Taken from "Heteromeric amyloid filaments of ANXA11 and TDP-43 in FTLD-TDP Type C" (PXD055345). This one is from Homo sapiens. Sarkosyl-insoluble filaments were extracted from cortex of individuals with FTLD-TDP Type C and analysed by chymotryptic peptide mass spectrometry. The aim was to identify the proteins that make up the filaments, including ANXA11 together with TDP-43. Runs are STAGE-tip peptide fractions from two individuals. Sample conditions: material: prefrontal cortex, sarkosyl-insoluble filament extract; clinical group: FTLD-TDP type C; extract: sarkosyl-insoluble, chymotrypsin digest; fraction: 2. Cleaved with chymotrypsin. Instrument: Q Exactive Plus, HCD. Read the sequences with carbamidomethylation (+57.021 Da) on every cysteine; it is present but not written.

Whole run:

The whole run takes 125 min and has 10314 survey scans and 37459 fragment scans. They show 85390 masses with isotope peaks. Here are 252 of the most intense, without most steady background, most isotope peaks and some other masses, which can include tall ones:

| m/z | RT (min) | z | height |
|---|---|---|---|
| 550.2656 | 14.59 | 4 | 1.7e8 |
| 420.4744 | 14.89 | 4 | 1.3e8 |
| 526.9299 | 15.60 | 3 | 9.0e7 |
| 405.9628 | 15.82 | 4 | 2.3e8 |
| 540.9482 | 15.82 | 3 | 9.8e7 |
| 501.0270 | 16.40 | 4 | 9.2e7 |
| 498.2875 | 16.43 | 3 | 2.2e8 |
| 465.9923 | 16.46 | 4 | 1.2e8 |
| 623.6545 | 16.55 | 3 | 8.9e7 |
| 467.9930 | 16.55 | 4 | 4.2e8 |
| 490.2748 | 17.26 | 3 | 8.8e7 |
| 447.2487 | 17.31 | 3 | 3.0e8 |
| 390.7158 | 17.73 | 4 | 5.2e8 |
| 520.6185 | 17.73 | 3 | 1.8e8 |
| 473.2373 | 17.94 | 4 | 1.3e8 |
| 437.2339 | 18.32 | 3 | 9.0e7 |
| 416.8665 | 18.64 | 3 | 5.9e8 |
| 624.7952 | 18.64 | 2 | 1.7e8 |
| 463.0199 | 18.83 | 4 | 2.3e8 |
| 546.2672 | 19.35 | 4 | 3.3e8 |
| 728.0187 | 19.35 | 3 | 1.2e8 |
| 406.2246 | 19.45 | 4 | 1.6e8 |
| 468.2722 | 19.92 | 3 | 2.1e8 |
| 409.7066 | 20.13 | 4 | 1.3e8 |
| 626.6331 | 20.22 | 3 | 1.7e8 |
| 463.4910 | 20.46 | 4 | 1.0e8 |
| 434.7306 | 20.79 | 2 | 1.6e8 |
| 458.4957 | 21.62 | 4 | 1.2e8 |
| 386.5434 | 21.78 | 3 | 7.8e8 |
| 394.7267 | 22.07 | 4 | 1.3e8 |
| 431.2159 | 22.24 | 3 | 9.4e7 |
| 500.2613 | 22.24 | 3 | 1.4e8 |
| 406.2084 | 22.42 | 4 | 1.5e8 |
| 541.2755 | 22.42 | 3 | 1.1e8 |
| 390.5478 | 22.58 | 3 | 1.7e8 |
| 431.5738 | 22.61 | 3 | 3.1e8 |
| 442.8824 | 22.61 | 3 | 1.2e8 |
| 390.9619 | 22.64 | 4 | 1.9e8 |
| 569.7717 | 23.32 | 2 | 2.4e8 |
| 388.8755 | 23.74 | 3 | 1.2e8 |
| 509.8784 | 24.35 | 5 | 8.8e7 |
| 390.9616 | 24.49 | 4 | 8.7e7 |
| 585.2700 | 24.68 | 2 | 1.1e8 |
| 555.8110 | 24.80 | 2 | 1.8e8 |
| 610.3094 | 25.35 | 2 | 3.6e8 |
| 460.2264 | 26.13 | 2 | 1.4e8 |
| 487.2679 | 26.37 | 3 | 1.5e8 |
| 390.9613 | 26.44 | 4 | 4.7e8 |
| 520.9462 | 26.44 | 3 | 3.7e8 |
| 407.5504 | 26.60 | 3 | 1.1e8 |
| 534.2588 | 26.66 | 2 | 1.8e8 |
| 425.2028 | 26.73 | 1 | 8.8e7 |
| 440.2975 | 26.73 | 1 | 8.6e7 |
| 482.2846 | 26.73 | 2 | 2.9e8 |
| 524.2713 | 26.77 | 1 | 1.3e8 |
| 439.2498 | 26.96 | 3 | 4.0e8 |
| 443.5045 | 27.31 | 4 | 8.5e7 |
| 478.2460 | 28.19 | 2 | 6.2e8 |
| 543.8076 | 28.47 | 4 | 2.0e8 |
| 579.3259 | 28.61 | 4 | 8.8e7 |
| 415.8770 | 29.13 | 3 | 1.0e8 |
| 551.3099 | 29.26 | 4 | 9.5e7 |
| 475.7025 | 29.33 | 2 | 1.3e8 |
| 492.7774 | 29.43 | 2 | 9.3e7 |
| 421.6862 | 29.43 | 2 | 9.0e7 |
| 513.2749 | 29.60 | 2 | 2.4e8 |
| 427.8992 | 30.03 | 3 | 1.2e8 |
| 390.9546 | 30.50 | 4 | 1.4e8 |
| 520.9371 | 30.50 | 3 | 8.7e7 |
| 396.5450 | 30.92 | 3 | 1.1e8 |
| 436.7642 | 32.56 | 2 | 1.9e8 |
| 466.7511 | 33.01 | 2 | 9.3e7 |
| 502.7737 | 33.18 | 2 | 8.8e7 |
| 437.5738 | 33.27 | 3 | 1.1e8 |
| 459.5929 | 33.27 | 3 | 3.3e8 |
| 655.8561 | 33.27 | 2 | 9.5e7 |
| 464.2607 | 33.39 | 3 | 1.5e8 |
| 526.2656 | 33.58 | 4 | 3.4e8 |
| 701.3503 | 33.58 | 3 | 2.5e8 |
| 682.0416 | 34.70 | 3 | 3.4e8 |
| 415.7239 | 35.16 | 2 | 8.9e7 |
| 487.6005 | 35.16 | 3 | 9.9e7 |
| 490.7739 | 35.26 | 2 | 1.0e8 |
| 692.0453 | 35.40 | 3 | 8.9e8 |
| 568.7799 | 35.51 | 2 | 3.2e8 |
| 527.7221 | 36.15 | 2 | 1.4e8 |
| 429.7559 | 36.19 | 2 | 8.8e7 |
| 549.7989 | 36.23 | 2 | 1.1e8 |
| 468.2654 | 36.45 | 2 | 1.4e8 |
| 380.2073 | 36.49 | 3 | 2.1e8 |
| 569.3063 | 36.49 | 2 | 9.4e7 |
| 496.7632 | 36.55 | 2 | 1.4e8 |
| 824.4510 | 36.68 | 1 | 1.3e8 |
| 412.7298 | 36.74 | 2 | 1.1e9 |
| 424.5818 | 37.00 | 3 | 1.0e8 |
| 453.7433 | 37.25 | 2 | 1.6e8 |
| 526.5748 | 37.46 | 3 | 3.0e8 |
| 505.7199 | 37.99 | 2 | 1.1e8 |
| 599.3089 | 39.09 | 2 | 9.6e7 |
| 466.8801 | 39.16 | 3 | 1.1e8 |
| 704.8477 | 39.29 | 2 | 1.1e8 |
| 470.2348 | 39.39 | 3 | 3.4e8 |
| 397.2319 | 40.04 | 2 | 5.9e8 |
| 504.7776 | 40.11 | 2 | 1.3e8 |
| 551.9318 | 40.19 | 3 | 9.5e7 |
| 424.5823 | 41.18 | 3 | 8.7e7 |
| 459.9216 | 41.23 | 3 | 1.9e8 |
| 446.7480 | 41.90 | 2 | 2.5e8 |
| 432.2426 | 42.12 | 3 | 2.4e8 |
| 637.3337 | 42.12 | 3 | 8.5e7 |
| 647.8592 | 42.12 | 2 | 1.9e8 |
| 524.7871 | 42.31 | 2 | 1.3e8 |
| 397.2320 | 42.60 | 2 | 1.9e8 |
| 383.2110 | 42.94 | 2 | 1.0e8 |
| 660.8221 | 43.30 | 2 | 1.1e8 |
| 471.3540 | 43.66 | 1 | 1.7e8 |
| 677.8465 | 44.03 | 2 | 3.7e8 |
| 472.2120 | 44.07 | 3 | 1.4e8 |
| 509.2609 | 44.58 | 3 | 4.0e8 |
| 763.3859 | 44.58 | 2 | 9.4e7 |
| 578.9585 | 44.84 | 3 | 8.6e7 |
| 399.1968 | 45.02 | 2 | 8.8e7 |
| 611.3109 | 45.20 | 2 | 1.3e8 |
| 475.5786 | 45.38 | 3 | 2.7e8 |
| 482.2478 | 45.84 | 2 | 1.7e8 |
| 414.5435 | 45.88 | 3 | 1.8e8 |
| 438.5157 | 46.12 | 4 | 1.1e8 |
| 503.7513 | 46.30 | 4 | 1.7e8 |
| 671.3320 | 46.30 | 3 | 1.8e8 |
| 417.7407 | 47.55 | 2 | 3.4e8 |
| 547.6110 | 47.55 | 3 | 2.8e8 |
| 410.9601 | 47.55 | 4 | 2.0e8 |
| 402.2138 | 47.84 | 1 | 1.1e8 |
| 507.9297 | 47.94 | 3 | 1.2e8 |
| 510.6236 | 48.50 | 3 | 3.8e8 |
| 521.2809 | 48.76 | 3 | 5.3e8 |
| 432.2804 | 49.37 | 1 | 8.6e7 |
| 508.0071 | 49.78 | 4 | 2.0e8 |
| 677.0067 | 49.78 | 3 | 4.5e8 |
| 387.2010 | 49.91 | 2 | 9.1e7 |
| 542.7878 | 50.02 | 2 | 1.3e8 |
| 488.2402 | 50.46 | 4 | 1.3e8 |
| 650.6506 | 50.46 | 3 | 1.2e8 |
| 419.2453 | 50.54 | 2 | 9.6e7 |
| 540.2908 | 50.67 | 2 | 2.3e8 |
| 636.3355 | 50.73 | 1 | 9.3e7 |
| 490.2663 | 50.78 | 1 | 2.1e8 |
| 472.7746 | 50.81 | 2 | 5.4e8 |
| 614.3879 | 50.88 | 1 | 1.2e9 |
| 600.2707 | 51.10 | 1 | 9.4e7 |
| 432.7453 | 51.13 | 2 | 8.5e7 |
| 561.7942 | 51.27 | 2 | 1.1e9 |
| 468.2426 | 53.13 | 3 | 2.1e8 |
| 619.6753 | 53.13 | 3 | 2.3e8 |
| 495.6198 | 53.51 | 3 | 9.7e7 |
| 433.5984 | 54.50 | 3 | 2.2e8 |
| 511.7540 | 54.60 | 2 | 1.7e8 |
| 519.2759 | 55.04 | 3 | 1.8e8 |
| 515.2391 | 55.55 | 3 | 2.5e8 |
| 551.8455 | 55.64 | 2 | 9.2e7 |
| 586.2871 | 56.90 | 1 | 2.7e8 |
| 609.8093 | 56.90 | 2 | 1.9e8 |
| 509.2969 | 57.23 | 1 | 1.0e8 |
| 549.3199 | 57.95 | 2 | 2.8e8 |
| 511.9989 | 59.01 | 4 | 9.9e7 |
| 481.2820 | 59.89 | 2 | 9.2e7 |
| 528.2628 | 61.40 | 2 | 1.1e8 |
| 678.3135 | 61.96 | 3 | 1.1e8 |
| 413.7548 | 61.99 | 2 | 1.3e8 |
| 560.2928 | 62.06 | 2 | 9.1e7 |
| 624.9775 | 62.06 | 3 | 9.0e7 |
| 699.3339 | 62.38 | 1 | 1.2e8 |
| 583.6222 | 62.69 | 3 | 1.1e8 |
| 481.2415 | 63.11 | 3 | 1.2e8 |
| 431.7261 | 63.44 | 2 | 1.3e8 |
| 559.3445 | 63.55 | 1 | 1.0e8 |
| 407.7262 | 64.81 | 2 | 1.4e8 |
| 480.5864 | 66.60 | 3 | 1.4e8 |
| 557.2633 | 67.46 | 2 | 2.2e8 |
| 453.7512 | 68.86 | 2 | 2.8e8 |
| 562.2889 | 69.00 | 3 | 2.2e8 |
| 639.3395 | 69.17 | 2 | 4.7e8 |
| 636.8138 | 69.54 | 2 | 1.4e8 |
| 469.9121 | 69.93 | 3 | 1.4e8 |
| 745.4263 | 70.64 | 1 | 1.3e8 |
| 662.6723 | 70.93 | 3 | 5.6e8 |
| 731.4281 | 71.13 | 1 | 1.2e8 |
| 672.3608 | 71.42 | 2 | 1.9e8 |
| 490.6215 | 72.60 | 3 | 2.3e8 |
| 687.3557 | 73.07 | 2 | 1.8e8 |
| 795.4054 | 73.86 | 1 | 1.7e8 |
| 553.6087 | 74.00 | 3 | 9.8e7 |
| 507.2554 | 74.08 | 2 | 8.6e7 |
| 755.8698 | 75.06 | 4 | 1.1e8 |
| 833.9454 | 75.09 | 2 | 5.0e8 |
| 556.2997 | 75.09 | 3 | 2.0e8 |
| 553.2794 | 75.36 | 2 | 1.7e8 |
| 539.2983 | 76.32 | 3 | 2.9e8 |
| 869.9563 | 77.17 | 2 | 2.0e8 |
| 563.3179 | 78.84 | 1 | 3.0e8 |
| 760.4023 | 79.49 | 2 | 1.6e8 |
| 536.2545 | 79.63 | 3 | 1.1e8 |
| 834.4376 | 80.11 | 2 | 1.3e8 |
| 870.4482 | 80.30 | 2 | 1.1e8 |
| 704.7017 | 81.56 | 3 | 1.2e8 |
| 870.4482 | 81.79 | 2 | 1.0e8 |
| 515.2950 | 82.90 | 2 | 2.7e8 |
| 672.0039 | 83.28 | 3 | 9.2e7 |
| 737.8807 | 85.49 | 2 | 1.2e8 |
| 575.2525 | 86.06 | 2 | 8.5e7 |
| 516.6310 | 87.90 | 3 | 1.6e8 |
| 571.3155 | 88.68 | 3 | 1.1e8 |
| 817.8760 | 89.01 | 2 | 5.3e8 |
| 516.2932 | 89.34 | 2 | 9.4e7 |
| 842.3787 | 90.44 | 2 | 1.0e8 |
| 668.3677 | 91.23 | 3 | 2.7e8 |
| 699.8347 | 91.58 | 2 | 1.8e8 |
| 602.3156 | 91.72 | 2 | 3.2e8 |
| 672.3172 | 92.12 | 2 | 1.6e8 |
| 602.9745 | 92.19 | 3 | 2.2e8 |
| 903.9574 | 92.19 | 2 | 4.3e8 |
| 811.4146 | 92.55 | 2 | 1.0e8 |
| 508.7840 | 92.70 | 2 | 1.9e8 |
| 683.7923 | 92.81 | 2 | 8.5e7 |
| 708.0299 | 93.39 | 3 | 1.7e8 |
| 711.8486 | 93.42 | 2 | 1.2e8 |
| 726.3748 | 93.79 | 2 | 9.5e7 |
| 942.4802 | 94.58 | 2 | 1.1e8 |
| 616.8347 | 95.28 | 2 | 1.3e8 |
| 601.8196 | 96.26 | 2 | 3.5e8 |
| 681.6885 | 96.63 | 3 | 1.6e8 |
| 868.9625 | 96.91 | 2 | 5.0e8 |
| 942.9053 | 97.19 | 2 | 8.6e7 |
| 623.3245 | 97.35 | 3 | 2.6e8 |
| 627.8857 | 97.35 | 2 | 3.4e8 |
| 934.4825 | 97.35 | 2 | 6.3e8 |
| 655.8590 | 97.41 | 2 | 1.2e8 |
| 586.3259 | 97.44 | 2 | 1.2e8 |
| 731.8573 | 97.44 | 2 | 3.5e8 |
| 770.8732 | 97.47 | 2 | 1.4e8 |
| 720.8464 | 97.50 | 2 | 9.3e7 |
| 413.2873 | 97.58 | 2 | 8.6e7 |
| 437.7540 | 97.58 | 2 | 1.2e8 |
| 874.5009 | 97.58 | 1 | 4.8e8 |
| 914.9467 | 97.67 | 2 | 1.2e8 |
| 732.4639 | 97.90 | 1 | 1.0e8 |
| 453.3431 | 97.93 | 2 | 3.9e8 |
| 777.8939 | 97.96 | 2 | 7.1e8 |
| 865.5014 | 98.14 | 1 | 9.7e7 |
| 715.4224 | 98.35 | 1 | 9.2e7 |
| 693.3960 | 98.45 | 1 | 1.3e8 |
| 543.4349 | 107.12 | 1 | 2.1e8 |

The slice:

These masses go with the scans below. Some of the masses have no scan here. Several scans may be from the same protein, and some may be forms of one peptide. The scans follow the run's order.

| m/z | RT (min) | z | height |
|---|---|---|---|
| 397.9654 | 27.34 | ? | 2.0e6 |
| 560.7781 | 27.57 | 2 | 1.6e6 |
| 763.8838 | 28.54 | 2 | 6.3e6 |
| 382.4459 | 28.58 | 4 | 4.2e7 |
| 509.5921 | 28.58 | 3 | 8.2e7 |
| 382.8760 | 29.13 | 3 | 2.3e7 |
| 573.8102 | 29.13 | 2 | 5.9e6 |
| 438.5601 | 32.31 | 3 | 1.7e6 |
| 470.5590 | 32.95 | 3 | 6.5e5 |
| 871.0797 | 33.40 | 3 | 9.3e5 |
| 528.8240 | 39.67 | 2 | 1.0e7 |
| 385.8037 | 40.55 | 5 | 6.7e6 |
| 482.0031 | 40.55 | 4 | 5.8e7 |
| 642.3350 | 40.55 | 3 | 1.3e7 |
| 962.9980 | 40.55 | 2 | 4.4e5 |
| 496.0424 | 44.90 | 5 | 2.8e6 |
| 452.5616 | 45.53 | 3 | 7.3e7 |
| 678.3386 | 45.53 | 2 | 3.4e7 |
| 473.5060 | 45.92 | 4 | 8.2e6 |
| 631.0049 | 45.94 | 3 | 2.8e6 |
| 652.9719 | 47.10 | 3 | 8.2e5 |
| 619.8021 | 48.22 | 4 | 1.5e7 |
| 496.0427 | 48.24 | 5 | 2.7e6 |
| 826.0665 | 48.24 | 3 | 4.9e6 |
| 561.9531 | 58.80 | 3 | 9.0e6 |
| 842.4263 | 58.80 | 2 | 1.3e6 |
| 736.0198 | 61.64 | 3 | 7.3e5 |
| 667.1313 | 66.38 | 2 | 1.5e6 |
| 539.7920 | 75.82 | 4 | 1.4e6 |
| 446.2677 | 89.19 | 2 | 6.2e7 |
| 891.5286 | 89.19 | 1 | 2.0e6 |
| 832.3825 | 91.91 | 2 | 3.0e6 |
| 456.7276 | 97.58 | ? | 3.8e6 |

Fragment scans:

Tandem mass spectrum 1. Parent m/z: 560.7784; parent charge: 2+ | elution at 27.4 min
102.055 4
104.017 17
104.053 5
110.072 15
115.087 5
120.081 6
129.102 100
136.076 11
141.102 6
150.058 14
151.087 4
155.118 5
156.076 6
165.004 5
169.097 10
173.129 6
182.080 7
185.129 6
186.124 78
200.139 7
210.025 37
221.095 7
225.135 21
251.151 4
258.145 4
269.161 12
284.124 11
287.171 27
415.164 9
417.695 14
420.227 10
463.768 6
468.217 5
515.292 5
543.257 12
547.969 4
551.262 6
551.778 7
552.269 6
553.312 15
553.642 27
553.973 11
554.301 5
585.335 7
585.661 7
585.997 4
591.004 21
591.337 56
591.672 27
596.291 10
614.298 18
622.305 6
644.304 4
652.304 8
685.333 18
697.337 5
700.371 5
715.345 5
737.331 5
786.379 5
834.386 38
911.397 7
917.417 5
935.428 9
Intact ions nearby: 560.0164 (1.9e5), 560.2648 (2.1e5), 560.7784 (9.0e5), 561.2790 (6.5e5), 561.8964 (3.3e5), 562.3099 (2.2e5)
What each peak is: y1 at 150.058 | y2 at 221.095 | y4 at 420.227 | y5 at 551.262 | y6 at 622.305 | y7 at 737.331 | y8 at 834.386 | y8 2+ at 417.695 | y9 at 935.428 | y9 2+ at 468.217 | b2 at 186.124 | b3 at 287.171 | y9-H2O at 917.417 | b2-NH3 at 169.097 | b3-H2O at 269.161 | prec-H2O 2+ at 551.778 | prec-NH3 2+ at 552.269 | int PDA at 284.124 | int PDAM at 415.164 | int PDAMK at 543.257 | int PDAMKA at 614.298 | imm. M at 104.053
Peptide call: GKTPDAMKAAM [99%]
Source protein: Ferritin light chain (FTL, P02792)

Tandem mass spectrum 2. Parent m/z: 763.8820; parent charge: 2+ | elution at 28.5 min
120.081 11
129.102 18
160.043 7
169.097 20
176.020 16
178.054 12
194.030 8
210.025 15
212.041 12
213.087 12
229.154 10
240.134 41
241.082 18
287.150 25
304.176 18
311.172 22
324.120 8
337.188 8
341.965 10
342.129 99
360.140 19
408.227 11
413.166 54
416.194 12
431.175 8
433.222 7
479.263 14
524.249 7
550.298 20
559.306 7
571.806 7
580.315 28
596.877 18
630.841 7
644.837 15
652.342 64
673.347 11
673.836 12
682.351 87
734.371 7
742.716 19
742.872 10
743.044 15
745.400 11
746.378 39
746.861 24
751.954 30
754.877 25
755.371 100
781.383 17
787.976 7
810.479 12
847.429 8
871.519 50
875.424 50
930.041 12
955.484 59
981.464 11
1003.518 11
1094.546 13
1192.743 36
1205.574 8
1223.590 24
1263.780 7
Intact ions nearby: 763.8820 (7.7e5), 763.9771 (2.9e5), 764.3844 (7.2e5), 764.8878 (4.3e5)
What each peak is: y4 at 524.249 | y5 at 652.342 | y6 at 781.383 | y8 at 981.464 | y9 at 1094.546 | y10 at 1223.590 | b2 at 304.176 | b3 at 433.222 | b6 at 746.378 | b7 at 875.424 | b8 at 1003.518 | b9 2+ at 580.315 | b10 2+ at 644.837 | b11 2+ at 673.347 | y10-H2O at 1205.574 | b2-NH3 at 287.150 | b3-NH3 at 416.194 | b9-NH3 2+ at 571.806 | a7 at 847.429 | prec-H2O 2+ at 754.877 | prec-NH3 2+ at 755.371 | imm. F at 120.081
Peptide call: FRELAEEKREGY [99%]
Source protein: Ferritin light chain (FTL, P02792)

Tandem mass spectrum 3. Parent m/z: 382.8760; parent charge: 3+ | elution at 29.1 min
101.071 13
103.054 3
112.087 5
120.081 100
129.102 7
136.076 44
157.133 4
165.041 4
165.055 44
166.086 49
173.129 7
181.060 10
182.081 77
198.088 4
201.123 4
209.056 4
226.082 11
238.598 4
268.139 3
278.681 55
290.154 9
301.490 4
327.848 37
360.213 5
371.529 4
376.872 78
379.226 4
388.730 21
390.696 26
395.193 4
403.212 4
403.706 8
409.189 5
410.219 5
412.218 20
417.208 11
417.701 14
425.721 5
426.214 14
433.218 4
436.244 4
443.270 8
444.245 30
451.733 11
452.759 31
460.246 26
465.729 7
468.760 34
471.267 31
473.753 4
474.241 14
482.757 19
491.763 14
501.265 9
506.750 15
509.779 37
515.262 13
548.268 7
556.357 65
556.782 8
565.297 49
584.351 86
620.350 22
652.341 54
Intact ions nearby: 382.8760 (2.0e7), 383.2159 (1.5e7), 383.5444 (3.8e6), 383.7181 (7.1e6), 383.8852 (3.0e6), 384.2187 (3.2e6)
What each peak is: y1 at 166.086 | y6 at 620.350 | y7 2+ at 388.730 | y8 2+ at 452.759 | y9 2+ at 509.779 | y8-NH3 2+ at 444.245 | y9-NH3 2+ at 501.265 | b2-NH3 at 226.082 | b7-NH3 2+ at 390.696 | b8-H2O 2+ at 425.721 | b8-NH3 2+ at 426.214 | b9-NH3 2+ at 482.757 | a1 at 101.071 | prec-H2O 3+ at 376.872 | imm. R-NH3 at 112.087 | imm. F at 120.081
Peptide call: QNQRGGRALF [99%]
Source protein: Ferritin light chain (FTL, P02792)

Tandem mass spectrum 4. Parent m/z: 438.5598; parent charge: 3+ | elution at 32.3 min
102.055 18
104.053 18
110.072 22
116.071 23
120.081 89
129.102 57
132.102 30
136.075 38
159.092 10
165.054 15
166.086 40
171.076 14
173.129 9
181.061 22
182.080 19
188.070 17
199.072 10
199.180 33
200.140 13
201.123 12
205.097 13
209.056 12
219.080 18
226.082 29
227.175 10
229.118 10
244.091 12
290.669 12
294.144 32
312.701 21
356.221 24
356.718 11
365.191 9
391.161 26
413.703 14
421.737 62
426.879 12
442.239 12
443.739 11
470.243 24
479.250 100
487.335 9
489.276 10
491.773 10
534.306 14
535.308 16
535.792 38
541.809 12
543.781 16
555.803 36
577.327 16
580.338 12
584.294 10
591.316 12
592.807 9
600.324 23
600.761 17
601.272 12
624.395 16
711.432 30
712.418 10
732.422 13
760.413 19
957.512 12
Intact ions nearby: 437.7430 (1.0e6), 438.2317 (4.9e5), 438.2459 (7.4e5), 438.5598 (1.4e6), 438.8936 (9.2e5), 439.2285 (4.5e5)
What each peak is: y1 at 132.102 | y4 at 487.335 | y5 at 624.395 | y5 2+ at 312.701 | y6 at 711.432 | y6 2+ at 356.221 | y7 2+ at 421.737 | y8 2+ at 479.250 | y9 2+ at 535.792 | b2 at 244.091 | y8-H2O 2+ at 470.243 | b2-H2O at 226.082 | a1 at 102.055 | imm. M at 104.053 | imm. H at 110.072
Peptide call: ENLDMSHRAKL [99%]
Source protein: RNA-binding protein 15 (RBM15, Q96T37)

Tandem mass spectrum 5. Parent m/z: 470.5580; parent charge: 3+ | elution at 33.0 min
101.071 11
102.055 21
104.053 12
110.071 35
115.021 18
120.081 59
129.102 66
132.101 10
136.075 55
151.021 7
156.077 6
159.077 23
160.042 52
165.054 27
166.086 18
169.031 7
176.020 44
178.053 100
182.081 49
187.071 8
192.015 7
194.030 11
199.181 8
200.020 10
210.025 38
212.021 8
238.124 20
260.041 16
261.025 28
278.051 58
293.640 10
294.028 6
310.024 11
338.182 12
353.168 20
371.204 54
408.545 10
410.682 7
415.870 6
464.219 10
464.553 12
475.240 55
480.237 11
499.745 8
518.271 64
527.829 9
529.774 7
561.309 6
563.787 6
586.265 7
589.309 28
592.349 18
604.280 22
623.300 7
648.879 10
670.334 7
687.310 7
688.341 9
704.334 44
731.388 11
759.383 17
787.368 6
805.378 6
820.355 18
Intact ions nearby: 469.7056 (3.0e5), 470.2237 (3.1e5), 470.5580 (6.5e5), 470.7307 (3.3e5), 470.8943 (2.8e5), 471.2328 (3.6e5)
What each peak is: y1 at 182.081 | y2 at 338.182 | y3 at 475.240 | y3 2+ at 238.124 | y4 at 604.280 | y5 2+ at 353.168 | y6 at 820.355 | y6 2+ at 410.682 | b3 at 371.204 | b4 at 518.271 | b5 at 589.309 | b6 at 704.334 | b7 at 805.378 | y4-H2O 2+ at 293.640 | b2-NH3 2+ at 120.081 | b6-NH3 at 687.310 | b7-H2O at 787.368 | a5 at 561.309 | prec-H2O 3+ at 464.219 | prec-NH3 3+ at 464.553 | int AD-CO at 159.077 | int AD at 187.071 | imm. E at 102.055 | imm. H at 110.071 | imm. Y at 136.075
Peptide call: RVDFADTEHRY via the M+1 peak [99%]
Source protein: RNA-binding protein 15 (RBM15, Q96T37)

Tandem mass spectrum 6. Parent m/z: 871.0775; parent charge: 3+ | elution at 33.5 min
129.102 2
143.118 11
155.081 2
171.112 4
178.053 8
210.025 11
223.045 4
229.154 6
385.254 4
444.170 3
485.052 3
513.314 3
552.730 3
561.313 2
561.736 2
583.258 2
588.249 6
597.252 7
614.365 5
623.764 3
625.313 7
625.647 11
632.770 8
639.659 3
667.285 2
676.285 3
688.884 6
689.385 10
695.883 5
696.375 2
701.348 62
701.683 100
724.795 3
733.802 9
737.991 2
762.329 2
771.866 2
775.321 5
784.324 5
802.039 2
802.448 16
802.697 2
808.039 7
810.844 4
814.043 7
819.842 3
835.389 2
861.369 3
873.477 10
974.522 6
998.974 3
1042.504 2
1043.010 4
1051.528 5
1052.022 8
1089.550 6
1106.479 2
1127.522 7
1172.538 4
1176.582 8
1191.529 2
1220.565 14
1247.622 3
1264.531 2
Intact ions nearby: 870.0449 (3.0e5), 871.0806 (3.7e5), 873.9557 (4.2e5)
What each peak is: y2 at 229.154 | y3 at 385.254 | y4 at 513.314 | y5 at 614.365 | y7 at 802.448 | y8 at 873.477 | y9 at 974.522 | y10 at 1089.550 | y11 at 1176.582 | y12 at 1247.622 | y20 2+ at 998.974 | y25 2+ at 1220.565 | y25 3+ at 814.043 | b2 at 171.112 | b25 2+ at 1191.529 | a2 at 143.118 | int PGSSD at 444.170
Peptide call: AVPGSSDSRSSSSSAASDTATSTQRPL via the M+1 peak [90%]
Source protein: RNA-binding protein 15 (RBM15, Q96T37)

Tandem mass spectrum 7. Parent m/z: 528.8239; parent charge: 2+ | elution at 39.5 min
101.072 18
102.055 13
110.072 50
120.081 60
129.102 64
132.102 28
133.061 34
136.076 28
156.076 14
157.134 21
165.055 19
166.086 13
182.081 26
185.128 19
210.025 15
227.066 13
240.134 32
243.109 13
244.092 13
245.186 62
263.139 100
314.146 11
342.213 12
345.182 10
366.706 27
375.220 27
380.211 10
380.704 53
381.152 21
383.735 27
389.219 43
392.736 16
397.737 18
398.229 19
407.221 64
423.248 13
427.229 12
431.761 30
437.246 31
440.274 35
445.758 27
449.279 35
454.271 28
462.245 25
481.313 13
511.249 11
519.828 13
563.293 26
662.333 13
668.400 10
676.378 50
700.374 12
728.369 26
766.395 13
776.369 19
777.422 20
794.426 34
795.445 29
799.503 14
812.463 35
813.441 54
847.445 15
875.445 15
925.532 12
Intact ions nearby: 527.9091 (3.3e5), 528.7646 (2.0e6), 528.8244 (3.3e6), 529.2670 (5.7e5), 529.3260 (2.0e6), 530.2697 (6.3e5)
What each peak is: y1 at 132.102 | y2 at 245.186 | y7 at 799.503 | b7 at 812.463 | b2-H2O at 240.134 | b4-H2O at 481.313 | b8-H2O 2+ at 454.271 | a1 at 102.055 | imm. Q at 101.072
Peptide call: EKKLNQALL [90%]
Source protein: Ferritin light chain (FTL, P02792)

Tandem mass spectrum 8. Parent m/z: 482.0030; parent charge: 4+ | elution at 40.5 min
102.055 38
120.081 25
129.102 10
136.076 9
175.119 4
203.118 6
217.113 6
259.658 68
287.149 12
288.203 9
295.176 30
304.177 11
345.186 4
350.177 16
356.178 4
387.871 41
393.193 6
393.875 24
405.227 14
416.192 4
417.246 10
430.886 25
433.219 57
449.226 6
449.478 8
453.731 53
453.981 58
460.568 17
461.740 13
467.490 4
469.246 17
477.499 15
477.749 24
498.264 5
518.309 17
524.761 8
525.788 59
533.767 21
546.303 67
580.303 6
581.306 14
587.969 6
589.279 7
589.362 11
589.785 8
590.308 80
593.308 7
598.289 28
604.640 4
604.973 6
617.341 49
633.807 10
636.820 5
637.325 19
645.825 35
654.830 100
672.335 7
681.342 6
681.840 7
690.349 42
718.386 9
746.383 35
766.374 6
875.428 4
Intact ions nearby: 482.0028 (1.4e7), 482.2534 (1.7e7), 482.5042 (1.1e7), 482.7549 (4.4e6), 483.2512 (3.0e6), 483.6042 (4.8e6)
Against scan 2, this peptide measures about 398.23 Da heavier. Recurring here: that scan's b2, b3, b6 and b7.
What each peak is: y2 at 288.203 | y3 at 417.246 | y4 at 580.303 | y5 at 637.325 | y6 at 766.374 | y7 2+ at 461.740 | y8 2+ at 525.788 | y9 2+ at 590.308 | y9 3+ at 393.875 | y10 2+ at 654.830 | y11 2+ at 690.349 | y11 3+ at 460.568 | y12 3+ at 498.264 | y14 3+ at 593.308 | b2 at 304.177 | b3 at 433.219 | b3 2+ at 217.113 | b4 at 546.303 | b5 at 617.341 | b6 at 746.383 | b7 at 875.428 | y9-H2O 2+ at 581.306 | y10-H2O 2+ at 645.825 | y11-H2O 2+ at 681.342 | y11-NH3 2+ at 681.840 | b2-NH3 at 287.149 | b3-NH3 at 416.192 | a3 at 405.227 | a4 at 518.309 | a6 at 718.386 | prec-H2O 4+ at 477.499 | prec-NH3 4+ at 477.749 | imm. E at 102.055 | imm. F at 120.081 | imm. Y at 136.076
Peptide call: FRELAEEKREGYERL [99%]
Source protein: Ferritin light chain (FTL, P02792)

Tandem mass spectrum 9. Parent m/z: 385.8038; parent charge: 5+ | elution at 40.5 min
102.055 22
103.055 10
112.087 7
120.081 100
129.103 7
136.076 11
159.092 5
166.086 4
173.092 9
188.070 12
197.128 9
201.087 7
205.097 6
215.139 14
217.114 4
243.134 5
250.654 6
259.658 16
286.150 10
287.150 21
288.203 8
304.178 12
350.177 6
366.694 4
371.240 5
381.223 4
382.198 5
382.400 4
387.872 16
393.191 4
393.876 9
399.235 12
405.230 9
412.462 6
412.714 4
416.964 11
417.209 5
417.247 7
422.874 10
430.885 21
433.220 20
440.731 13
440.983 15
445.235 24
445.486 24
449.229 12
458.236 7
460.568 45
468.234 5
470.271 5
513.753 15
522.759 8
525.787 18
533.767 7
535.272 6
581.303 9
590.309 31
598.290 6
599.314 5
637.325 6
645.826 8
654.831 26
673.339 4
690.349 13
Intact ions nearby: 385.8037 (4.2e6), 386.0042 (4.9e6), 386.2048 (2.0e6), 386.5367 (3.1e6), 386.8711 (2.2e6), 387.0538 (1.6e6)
Same neutral mass as scan 8, in a different charge state and at about the same time. Recurring here: that scan's y3, y5, y8 2+, y9 2+, y9 3+, y10 2+, y11 2+ and y11 3+.
What each peak is: y2 at 288.203 | y3 at 417.247 | y5 at 637.325 | y8 2+ at 525.787 | y9 2+ at 590.309 | y9 3+ at 393.876 | y10 2+ at 654.831 | y11 2+ at 690.349 | y11 3+ at 460.568 | b2 at 304.178 | b3 at 433.220 | b3 2+ at 217.114 | b11 2+ at 673.339 | b11 3+ at 449.229 | y3-H2O at 399.235 | y9-H2O 2+ at 581.303 | y10-H2O 2+ at 645.826 | b2-NH3 at 287.150 | a3 at 405.230 | prec-H2O 5+ at 382.198 | prec-NH3 5+ at 382.400 | int AE-CO at 173.092 | int AE at 201.087 | int EL-CO at 215.139 | int EL at 243.134 | int RE at 286.150 | int RELA at 470.271 | imm. E at 102.055 | imm. R-NH3 at 112.087 | imm. F at 120.081 | imm. Y at 136.076
Peptide call: FRELAEEKREGYERL [99%]
Source protein: Ferritin light chain (FTL, P02792)

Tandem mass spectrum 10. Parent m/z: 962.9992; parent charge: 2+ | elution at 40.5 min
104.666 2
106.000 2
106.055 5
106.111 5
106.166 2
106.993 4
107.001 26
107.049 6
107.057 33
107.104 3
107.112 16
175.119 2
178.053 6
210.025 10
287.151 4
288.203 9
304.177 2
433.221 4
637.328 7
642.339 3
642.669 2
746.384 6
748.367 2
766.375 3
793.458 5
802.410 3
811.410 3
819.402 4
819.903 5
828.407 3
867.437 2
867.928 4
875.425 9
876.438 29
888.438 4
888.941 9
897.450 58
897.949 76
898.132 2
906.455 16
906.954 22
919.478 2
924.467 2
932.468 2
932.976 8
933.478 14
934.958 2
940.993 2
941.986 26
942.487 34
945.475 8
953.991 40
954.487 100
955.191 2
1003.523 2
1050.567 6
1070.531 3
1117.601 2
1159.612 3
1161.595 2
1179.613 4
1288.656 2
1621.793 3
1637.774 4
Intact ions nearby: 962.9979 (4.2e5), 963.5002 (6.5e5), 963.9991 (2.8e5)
Same neutral mass as scan 8, in a different charge state and at about the same time. Shared peaks include scan 8's b2, b3, b6, b7, y2, y5 and y6.
What each peak is: y2 at 288.203 | y5 at 637.328 | y6 at 766.375 | y8 at 1050.567 | y9 at 1179.613 | y13 at 1621.793 | y13 2+ at 811.410 | b2 at 304.177 | b3 at 433.221 | b6 at 746.384 | b7 at 875.425 | b8 at 1003.523 | b9 at 1159.612 | b10 at 1288.656 | b13 at 1637.774 | b13 2+ at 819.402 | b14 2+ at 897.450 | y6-H2O at 748.367 | y9-H2O at 1161.595 | y13-H2O 2+ at 802.410 | b2-NH3 at 287.151 | b14-H2O 2+ at 888.438 | b14-NH3 2+ at 888.941 | prec-H2O 2+ at 953.991 | prec-NH3 2+ at 954.487 | b13 2+ iso1 at 819.903 | b14 2+ iso1 at 897.949
Peptide call: FRELAEEKREGYERL [99%]
Source protein: Ferritin light chain (FTL, P02792)

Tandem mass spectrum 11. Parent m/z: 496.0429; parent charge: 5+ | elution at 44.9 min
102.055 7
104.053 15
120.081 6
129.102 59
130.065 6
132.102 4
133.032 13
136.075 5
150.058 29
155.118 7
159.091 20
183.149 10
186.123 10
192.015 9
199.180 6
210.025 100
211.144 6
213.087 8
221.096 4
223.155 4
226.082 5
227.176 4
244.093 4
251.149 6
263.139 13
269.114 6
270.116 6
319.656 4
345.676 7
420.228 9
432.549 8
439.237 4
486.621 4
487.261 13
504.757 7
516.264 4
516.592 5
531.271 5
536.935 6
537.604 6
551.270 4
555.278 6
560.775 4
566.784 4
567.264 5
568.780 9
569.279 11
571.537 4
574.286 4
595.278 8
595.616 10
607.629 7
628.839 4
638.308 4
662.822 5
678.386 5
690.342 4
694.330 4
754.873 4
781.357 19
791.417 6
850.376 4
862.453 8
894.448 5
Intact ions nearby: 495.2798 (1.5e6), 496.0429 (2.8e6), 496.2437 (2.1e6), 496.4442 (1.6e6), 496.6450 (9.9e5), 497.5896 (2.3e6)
Relative to scan 1, this peptide measures about 1355.64 Da heavier. Recurring here: that scan's y1, y2 and y4.
What each peak is: y1 at 150.058 | y2 at 221.096 | y4 at 420.228 | y5 at 567.264 | y6 at 638.308 | y6 2+ at 319.656 | y8 at 850.376 | y11 2+ at 568.780 | b2 at 244.093 | b15 2+ at 862.453 | b2-H2O at 226.082 | b9-NH3 2+ at 504.757 | b10-NH3 2+ at 569.279 | b12-H2O 2+ at 690.342 | b13-NH3 2+ at 754.873 | imm. E at 102.055 | imm. M at 104.053 | imm. W at 159.091
Peptide call: QDIKKPAEDEWGKTPDAM(ox)KAAM [90%]
Source protein: Ferritin light chain (FTL, P02792)

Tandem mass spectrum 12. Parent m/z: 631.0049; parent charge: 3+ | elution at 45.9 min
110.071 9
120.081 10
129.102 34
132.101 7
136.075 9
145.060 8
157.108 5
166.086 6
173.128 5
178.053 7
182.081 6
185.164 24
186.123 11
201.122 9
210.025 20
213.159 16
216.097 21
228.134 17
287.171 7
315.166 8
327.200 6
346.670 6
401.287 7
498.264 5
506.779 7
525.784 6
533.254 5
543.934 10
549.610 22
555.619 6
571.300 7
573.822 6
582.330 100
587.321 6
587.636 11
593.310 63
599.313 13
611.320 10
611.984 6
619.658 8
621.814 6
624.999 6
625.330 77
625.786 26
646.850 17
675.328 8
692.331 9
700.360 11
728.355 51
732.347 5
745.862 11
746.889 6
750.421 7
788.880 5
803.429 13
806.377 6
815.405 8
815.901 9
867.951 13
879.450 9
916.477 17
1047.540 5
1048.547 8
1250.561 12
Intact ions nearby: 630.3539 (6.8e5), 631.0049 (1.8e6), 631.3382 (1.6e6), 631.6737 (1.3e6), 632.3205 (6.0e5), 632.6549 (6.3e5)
What each peak is: y1 at 132.101 | y3 at 401.287 | y7 at 879.450 | y9 2+ at 582.330 | y10 2+ at 646.850 | y12 2+ at 746.889 | y13 2+ at 803.429 | y14 2+ at 867.951 | b5 at 599.313 | b6 at 728.355 | b8 2+ at 506.779 | b9 2+ at 571.300 | b12 2+ at 745.862 | b8-NH3 2+ at 498.264 | b13-NH3 2+ at 815.405 | a6 at 700.360 | prec-H2O 3+ at 624.999 | prec-NH3 3+ at 625.330 | imm. Y at 136.075 | b13-NH3 2+ iso1 at 815.901
Peptide call: RELAEEKREGYERLL [99%]
Source protein: Ferritin light chain (FTL, P02792)

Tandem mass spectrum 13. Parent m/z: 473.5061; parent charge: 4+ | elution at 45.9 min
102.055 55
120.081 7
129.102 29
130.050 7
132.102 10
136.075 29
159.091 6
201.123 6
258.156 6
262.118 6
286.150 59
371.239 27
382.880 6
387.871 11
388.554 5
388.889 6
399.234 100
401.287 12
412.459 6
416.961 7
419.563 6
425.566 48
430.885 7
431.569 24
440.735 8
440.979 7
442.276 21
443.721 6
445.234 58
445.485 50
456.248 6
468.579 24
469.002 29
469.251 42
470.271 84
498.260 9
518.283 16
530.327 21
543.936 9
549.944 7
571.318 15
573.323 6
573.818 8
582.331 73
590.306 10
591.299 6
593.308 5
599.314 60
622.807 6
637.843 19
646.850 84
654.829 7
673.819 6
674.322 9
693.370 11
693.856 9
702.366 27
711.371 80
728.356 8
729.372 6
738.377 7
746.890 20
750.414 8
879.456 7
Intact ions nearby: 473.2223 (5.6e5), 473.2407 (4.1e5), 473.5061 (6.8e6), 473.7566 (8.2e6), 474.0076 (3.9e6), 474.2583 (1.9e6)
The same neutral mass as scan 12, in a different charge state and at about the same time. The peaks in common include scan 12's b5, b6, y1, y3, y7, y9 2+, y10 2+ and y12 2+.
What each peak is: y1 at 132.102 | y3 at 401.287 | y4 at 530.327 | y6 at 750.414 | y7 at 879.456 | y8 2+ at 518.283 | y9 2+ at 582.331 | y9 3+ at 388.554 | y10 2+ at 646.850 | y10 3+ at 431.569 | y11 2+ at 711.371 | y12 2+ at 746.890 | y12 3+ at 498.260 | b2 at 286.150 | b3 at 399.234 | b4 at 470.271 | b5 at 599.314 | b6 at 728.356 | y9-H2O 2+ at 573.323 | y9-NH3 2+ at 573.818 | y10-H2O 2+ at 637.843 | y11-H2O 2+ at 702.366 | y12-NH3 2+ at 738.377 | b10-NH3 2+ at 591.299 | a2 at 258.156 | a3 at 371.239 | a4 at 442.276 | a5 at 571.318 | prec-H2O 4+ at 469.002 | prec-NH3 4+ at 469.251 | imm. E at 102.055 | imm. Y at 136.075 | y9 3+ iso1 at 388.889
Peptide call: RELAEEKREGYERLL [99%]
Source protein: Ferritin light chain (FTL, P02792)

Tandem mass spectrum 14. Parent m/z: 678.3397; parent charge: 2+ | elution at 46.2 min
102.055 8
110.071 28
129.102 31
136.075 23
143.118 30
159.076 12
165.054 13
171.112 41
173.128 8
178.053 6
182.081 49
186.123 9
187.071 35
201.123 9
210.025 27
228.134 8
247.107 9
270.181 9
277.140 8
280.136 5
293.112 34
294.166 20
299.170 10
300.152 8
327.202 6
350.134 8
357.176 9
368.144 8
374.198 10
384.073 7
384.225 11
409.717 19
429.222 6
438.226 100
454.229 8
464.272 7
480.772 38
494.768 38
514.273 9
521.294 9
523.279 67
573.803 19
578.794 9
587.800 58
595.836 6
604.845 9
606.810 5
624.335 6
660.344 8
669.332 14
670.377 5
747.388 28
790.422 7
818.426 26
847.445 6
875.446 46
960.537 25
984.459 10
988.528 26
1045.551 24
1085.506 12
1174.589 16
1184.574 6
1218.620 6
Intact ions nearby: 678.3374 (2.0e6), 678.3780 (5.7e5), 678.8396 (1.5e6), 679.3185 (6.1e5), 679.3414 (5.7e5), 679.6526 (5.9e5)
What each peak is: y1 at 182.081 | y3 at 368.144 | b2 at 294.166 | b4 at 464.272 | b5 at 521.294 | b7 at 747.388 | b7 2+ at 374.198 | b8 at 818.426 | b8 2+ at 409.717 | b9 at 875.446 | b9 2+ at 438.226 | b10 at 988.528 | b10 2+ at 494.768 | b11 at 1045.551 | b11 2+ at 523.279 | b12 at 1174.589 | b12 2+ at 587.800 | y2-H2O at 293.112 | y3-H2O at 350.134 | b2-NH3 at 277.140 | b9-H2O 2+ at 429.222 | b11-H2O 2+ at 514.273 | b12-H2O 2+ at 578.794 | a10 at 960.537 | prec-H2O 2+ at 669.332 | int GE-CO at 159.076 | int GE at 187.071 | int LGG at 228.134 | int AGLG at 299.170 | int LGE at 300.152 | int GLGE at 357.176 | imm. E at 102.055 | imm. H at 110.071 | imm. Y at 136.075
Peptide call: HRLGGPEAGLGEY [99%]
Source protein: Ferritin light chain (FTL, P02792)
Further peaks fit a co-eluting peptide: AVVTGSTDGIGKSY/2 at m/z 677.85, with b2 at 171.112 | b3 at 270.181 | y4 at 454.229 | y6 at 624.335 | y10 at 984.459 | y11 at 1085.506 | y12 at 1184.574

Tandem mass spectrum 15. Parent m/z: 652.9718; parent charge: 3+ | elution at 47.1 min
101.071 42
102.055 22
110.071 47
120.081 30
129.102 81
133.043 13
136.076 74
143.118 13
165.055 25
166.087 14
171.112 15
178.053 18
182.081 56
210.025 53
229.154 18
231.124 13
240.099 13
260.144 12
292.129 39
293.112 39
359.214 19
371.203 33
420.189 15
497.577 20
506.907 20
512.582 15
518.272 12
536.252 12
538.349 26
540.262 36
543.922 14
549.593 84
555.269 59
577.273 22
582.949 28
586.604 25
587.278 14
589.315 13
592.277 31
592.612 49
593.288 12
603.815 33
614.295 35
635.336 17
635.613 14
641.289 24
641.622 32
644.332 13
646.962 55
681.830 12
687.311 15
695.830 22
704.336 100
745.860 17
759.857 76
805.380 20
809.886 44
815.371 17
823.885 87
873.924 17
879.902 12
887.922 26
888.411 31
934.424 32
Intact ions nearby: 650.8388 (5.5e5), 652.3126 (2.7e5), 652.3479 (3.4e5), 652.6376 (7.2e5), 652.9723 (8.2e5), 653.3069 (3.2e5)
What each peak is: y1 at 182.081 | b3 at 371.203 | b4 at 518.272 | b5 at 589.315 | b6 at 704.336 | b7 at 805.380 | b8 at 934.424 | b10 2+ at 614.295 | b11 2+ at 695.830 | b12 2+ at 759.857 | b13 2+ at 823.885 | b14 2+ at 887.922 | y2-H2O at 292.129 | y2-NH3 at 293.112 | y3-H2O at 420.189 | b2-NH3 2+ at 120.081 | b6-NH3 at 687.311 | b13-NH3 2+ at 815.371 | prec-NH3 3+ at 646.962 | imm. Q at 101.071 | imm. E at 102.055 | imm. H at 110.071 | imm. Y at 136.076
Peptide call: RVDFADTEHRYQQQY via the M+1 peak [99%]
Source protein: RNA-binding protein 15 (RBM15, Q96T37)

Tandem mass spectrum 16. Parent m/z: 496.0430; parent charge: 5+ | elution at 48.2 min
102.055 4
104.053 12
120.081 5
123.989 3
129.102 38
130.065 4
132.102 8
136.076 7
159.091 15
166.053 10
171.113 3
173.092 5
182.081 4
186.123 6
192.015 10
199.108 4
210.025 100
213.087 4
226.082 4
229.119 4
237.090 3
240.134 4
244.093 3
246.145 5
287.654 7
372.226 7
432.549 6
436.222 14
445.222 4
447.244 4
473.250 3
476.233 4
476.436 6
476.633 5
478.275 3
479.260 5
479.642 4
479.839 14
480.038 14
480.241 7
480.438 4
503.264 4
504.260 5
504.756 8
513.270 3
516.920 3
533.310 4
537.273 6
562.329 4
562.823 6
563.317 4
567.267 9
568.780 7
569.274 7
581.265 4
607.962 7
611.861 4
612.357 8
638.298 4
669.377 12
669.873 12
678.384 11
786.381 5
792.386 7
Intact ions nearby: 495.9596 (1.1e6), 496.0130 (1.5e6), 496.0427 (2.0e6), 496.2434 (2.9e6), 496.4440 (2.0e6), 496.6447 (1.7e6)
Same precursor as scan 11, but 3 min later. A modification may sit on another residue here, which would move the fragments between the two sites. Shared peaks include scan 11's b2, y5, y6 and y11 2+.
What each peak is: y1 at 166.053 | y2 at 237.090 | y4 at 436.222 | y5 at 567.267 | y6 at 638.298 | y11 2+ at 568.780 | b2 at 244.093 | b9 2+ at 513.270 | y2-CH4SO at 173.092 | y4-CH4SO at 372.226 | y5-CH4SO at 503.264 | y8-CH4SO at 786.381 | b2-H2O at 226.082 | b8-NH3 2+ at 447.244 | b9-H2O 2+ at 504.260 | b9-NH3 2+ at 504.756 | b10-NH3 2+ at 569.274 | int WGKT at 473.250 | imm. E at 102.055 | imm. M at 104.053 | imm. W at 159.091
Peptide call: QDIKKPAEDEWGKTPDAMKAAM(ox) [90%]
Source protein: Ferritin light chain (FTL, P02792)

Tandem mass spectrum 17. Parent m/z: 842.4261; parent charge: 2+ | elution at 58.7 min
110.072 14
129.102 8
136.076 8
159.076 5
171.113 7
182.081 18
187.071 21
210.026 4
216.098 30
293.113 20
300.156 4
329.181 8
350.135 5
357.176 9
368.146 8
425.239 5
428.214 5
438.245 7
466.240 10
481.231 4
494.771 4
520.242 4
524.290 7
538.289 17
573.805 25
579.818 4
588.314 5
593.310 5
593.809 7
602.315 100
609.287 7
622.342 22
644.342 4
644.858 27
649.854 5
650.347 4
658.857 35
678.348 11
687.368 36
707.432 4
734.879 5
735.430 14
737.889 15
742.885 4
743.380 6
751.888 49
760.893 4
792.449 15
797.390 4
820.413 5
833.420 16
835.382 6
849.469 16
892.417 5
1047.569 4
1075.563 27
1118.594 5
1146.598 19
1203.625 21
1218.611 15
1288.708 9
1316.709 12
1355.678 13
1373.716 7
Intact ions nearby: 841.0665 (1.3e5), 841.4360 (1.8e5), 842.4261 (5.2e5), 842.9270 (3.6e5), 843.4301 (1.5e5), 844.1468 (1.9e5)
Against scan 14, the neutral mass is about 328.17 Da heavier. Shared peaks include scan 14's y1 and y3. Moved by the same mass, divided by the ion's charge: that scan's b2 to 622.342 (b5 here), b4 to 792.449 (b7 here), b5 to 849.469 (b8 here), b7 to 1075.563 (b10 here), b7 2+ to 538.289 (b10 2+ here).
What each peak is: y1 at 182.081 | y3 at 368.146 | y4 at 481.231 | y6 at 609.287 | y8 at 835.382 | y12 at 1218.611 | y13 at 1355.678 | y14 2+ at 734.879 | b2 at 216.098 | b3 at 329.181 | b4 at 466.240 | b5 at 622.342 | b6 at 735.430 | b7 at 792.449 | b8 at 849.469 | b8 2+ at 425.239 | b10 at 1075.563 | b10 2+ at 538.289 | b11 at 1146.598 | b11 2+ at 573.805 | b12 at 1203.625 | b12 2+ at 602.315 | b13 at 1316.709 | b13 2+ at 658.857 | b14 at 1373.716 | b14 2+ at 687.368 | b15 2+ at 751.888 | y2-H2O at 293.113 | y3-H2O at 350.135 | y5-H2O at 520.242 | b12-H2O 2+ at 593.310 | b13-H2O 2+ at 649.854 | b13-NH3 2+ at 650.347 | b15-H2O 2+ at 742.885 | b15-NH3 2+ at 743.380 | a4 at 438.245 | a6 at 707.432 | a10 at 1047.569 | a13 at 1288.708 | prec-H2O 2+ at 833.420 | int GE-CO at 159.076 | int LG at 171.113 | int GE at 187.071 | int LGE at 300.156 | int GLGE at 357.176 | imm. H at 110.072 | imm. Y at 136.076
Peptide call: TNLHRLGGPEAGLGEY [99%]
Source protein: Ferritin light chain (FTL, P02792)

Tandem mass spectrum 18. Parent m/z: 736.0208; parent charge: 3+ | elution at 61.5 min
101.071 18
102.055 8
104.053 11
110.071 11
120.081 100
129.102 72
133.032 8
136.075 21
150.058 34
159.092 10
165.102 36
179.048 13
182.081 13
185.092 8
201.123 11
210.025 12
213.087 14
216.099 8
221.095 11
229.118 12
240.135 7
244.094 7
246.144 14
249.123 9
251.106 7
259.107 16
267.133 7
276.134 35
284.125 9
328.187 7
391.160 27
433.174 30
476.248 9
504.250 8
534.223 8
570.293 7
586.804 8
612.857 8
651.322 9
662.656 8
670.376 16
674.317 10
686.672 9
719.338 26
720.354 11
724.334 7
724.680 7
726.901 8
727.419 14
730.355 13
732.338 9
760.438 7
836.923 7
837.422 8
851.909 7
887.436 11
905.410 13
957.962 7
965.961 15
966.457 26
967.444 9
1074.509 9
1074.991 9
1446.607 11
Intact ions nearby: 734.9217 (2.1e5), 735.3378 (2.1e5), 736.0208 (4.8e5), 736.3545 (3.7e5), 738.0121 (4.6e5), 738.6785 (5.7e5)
What each peak is: y1 at 150.058 | y2 at 221.095 | y4 at 433.174 | y5 at 534.223 | y7 at 719.338 | y8 at 905.410 | y13 at 1446.607 | y15 2+ at 851.909 | y17 2+ at 965.961 | b2 at 276.134 | b3 at 391.160 | b4 at 504.250 | b6 at 760.438 | b10 2+ at 586.804 | b11 2+ at 651.322 | b14 2+ at 836.923 | b15 2+ at 887.436 | b2-NH3 at 259.107 | a4 at 476.248 | prec-NH3 3+ at 730.355 | int PD-CO at 185.092 | int DI-CO at 201.123 | int PD at 213.087 | int QD-CO at 216.099 | int DI at 229.118 | int QD at 244.094 | int PDA at 284.125 | imm. Q at 101.071 | imm. E at 102.055 | imm. M at 104.053 | imm. F at 120.081 | imm. W at 159.092 | b14 2+ iso1 at 837.422 | y17 2+ iso1 at 966.457
Peptide call: FQDIKKPAEDEWGKTPDAM [99%]
Source protein: Ferritin light chain (FTL, P02792)

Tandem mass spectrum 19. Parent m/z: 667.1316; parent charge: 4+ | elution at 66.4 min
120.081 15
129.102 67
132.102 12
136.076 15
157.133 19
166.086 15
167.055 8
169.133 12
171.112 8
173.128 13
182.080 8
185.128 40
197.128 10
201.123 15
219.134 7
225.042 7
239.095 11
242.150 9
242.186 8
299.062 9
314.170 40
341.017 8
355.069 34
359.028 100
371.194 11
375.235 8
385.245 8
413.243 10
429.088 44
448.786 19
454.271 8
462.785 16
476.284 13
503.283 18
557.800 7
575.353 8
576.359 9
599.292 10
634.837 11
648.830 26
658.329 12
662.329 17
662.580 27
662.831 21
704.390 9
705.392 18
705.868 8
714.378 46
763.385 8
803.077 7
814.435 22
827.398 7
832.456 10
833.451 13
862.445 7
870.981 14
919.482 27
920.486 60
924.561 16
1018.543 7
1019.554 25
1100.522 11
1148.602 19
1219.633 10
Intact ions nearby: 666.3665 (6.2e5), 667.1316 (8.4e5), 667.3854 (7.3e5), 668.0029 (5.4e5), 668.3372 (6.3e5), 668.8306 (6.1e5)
What each peak is: y1 at 132.102 | y5 at 503.283 | y14 2+ at 714.378 | y16 2+ at 814.435 | y17 2+ at 870.981 | b2 at 242.186 | b9 at 924.561 | b9 2+ at 462.785 | y14-NH3 2+ at 705.868 | b9-NH3 2+ at 454.271
Peptide call: LKQKQAAGVISLPVGGNKDKENTGVL via the M+1 peak [90%]
Source protein: RNA-binding protein 15 (RBM15, Q96T37)

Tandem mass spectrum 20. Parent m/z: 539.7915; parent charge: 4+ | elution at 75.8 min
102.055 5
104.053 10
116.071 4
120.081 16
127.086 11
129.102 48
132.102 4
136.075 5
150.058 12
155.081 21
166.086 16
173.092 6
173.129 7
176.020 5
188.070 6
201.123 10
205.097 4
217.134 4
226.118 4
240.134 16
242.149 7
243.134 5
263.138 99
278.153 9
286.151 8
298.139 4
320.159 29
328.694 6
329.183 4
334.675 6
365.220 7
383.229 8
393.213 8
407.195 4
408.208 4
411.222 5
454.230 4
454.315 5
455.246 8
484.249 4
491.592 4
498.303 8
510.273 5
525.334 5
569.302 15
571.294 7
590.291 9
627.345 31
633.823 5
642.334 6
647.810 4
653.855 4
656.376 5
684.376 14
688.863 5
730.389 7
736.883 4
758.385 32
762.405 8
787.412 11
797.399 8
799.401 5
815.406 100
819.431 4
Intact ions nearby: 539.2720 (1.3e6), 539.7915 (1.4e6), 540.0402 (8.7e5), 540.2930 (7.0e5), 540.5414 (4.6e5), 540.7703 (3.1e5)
What each peak is: y1 at 150.058 | y2 at 278.153 | y3 at 407.195 | y6 at 762.405 | y8 2+ at 510.273 | y13 2+ at 736.883 | y13 3+ at 491.592 | b5 at 571.294 | b5 2+ at 286.151 | b6 at 684.376 | b9 2+ at 455.246 | b11 2+ at 569.302 | b12 2+ at 633.823 | b13-H2O 2+ at 688.863 | imm. E at 102.055 | imm. M at 104.053
Peptide call: GNKRDLPGALDEKELIEKM [99%]
Source protein: ADP-ribosylation factor-like protein 8A (ARL8A, Q96BM9)

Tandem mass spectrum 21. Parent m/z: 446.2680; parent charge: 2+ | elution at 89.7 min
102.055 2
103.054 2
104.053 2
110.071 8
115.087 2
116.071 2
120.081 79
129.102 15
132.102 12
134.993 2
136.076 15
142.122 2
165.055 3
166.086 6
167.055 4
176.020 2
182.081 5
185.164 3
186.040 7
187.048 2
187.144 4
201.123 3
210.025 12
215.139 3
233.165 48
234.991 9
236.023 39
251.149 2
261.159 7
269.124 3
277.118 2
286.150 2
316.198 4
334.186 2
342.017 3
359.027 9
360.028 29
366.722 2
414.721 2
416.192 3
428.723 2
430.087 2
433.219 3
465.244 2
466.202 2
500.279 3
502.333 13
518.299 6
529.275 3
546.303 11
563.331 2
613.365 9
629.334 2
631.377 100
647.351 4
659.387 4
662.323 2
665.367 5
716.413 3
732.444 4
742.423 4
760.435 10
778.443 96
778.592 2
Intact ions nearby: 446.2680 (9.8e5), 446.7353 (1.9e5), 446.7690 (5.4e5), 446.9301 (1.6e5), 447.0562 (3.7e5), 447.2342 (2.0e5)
What each peak is: y1 at 132.102 | y4 at 502.333 | y5 at 631.377 | y6 at 778.443 | b2 at 261.159 | b4 at 546.303 | b5 at 659.387 | b6 at 760.435 | y2-H2O at 215.139 | y5-H2O at 613.365 | b4-NH3 at 529.275 | b6-H2O at 742.423 | a2 at 233.165 | a6 at 732.444 | int FE at 277.118 | int ER at 286.150 | int FER at 433.219 | int ERLT at 500.279 | imm. E at 102.055 | imm. F at 120.081
Peptide call: LFERLTL [95%]
Source protein: Ferritin light chain (FTL, P02792)

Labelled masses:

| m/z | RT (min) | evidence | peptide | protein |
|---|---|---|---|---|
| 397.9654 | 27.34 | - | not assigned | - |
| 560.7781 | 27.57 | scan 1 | GKTPDAMKAAM | FTL |
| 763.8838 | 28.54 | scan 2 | FRELAEEKREGY | FTL |
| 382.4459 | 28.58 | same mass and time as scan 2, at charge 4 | FRELAEEKREGY | FTL |
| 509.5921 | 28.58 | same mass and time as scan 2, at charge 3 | FRELAEEKREGY | FTL |
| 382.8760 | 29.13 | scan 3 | QNQRGGRALF | FTL |
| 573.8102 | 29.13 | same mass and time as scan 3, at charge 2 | QNQRGGRALF | FTL |
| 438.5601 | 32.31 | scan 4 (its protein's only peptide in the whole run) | ENLDMSHRAKL | RBM15 (rests on one peptide) |
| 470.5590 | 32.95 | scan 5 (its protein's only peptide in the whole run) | RVDFADTEHRY via the M+1 peak | RBM15 (rests on one peptide) |
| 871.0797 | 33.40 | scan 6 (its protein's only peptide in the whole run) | AVPGSSDSRSSSSSAASDTATSTQRPL via the M+1 peak | RBM15 (rests on one peptide) |
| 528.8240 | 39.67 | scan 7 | EKKLNQALL | FTL |
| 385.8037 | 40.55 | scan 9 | FRELAEEKREGYERL | FTL |
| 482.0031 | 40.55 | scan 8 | FRELAEEKREGYERL | FTL |
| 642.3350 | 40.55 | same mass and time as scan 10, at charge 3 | FRELAEEKREGYERL | FTL |
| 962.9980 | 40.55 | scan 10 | FRELAEEKREGYERL | FTL |
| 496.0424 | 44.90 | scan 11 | QDIKKPAEDEWGKTPDAM(ox)KAAM | FTL |
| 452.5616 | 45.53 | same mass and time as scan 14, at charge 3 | HRLGGPEAGLGEY | FTL |
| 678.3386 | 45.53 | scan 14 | HRLGGPEAGLGEY | FTL |
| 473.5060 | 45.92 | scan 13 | RELAEEKREGYERLL | FTL |
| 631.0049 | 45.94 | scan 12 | RELAEEKREGYERLL | FTL |
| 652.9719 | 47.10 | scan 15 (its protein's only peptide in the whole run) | RVDFADTEHRYQQQY via the M+1 peak | RBM15 (rests on one peptide) |
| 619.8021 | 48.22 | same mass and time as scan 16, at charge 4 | QDIKKPAEDEWGKTPDAMKAAM(ox) | FTL |
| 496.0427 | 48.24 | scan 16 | QDIKKPAEDEWGKTPDAMKAAM(ox) | FTL |
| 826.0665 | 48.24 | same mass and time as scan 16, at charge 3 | QDIKKPAEDEWGKTPDAMKAAM(ox) | FTL |
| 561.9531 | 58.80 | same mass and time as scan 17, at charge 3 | TNLHRLGGPEAGLGEY | FTL |
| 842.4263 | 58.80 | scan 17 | TNLHRLGGPEAGLGEY | FTL |
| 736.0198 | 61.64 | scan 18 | FQDIKKPAEDEWGKTPDAM | FTL |
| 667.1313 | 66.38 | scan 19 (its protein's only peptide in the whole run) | LKQKQAAGVISLPVGGNKDKENTGVL via the M+1 peak | RBM15 (rests on one peptide) |
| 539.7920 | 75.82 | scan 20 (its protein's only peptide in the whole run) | GNKRDLPGALDEKELIEKM | ARL8A (rests on one peptide) |
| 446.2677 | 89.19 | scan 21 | LFERLTL | FTL |
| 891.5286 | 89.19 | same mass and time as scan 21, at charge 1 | LFERLTL | FTL |
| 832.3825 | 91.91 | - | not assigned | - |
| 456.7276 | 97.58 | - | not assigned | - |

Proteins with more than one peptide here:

- Scans 1, 2, 3, 7, 8, 9, 10, 11, 12, 13, 14, 16, 17, 18 and 21: 11 peptides of Ferritin light chain (FTL, P02792). These scans cover residues 52-67, 70-101, 104-112 and 150-172 of its 175 residues.
- Scans 4, 5, 6, 15 and 19: 5 peptides of RNA-binding protein 15 (RBM15, Q96T37). These scans cover residues 422-432, 523-537, 862-888 and 895-920 of its 977 residues.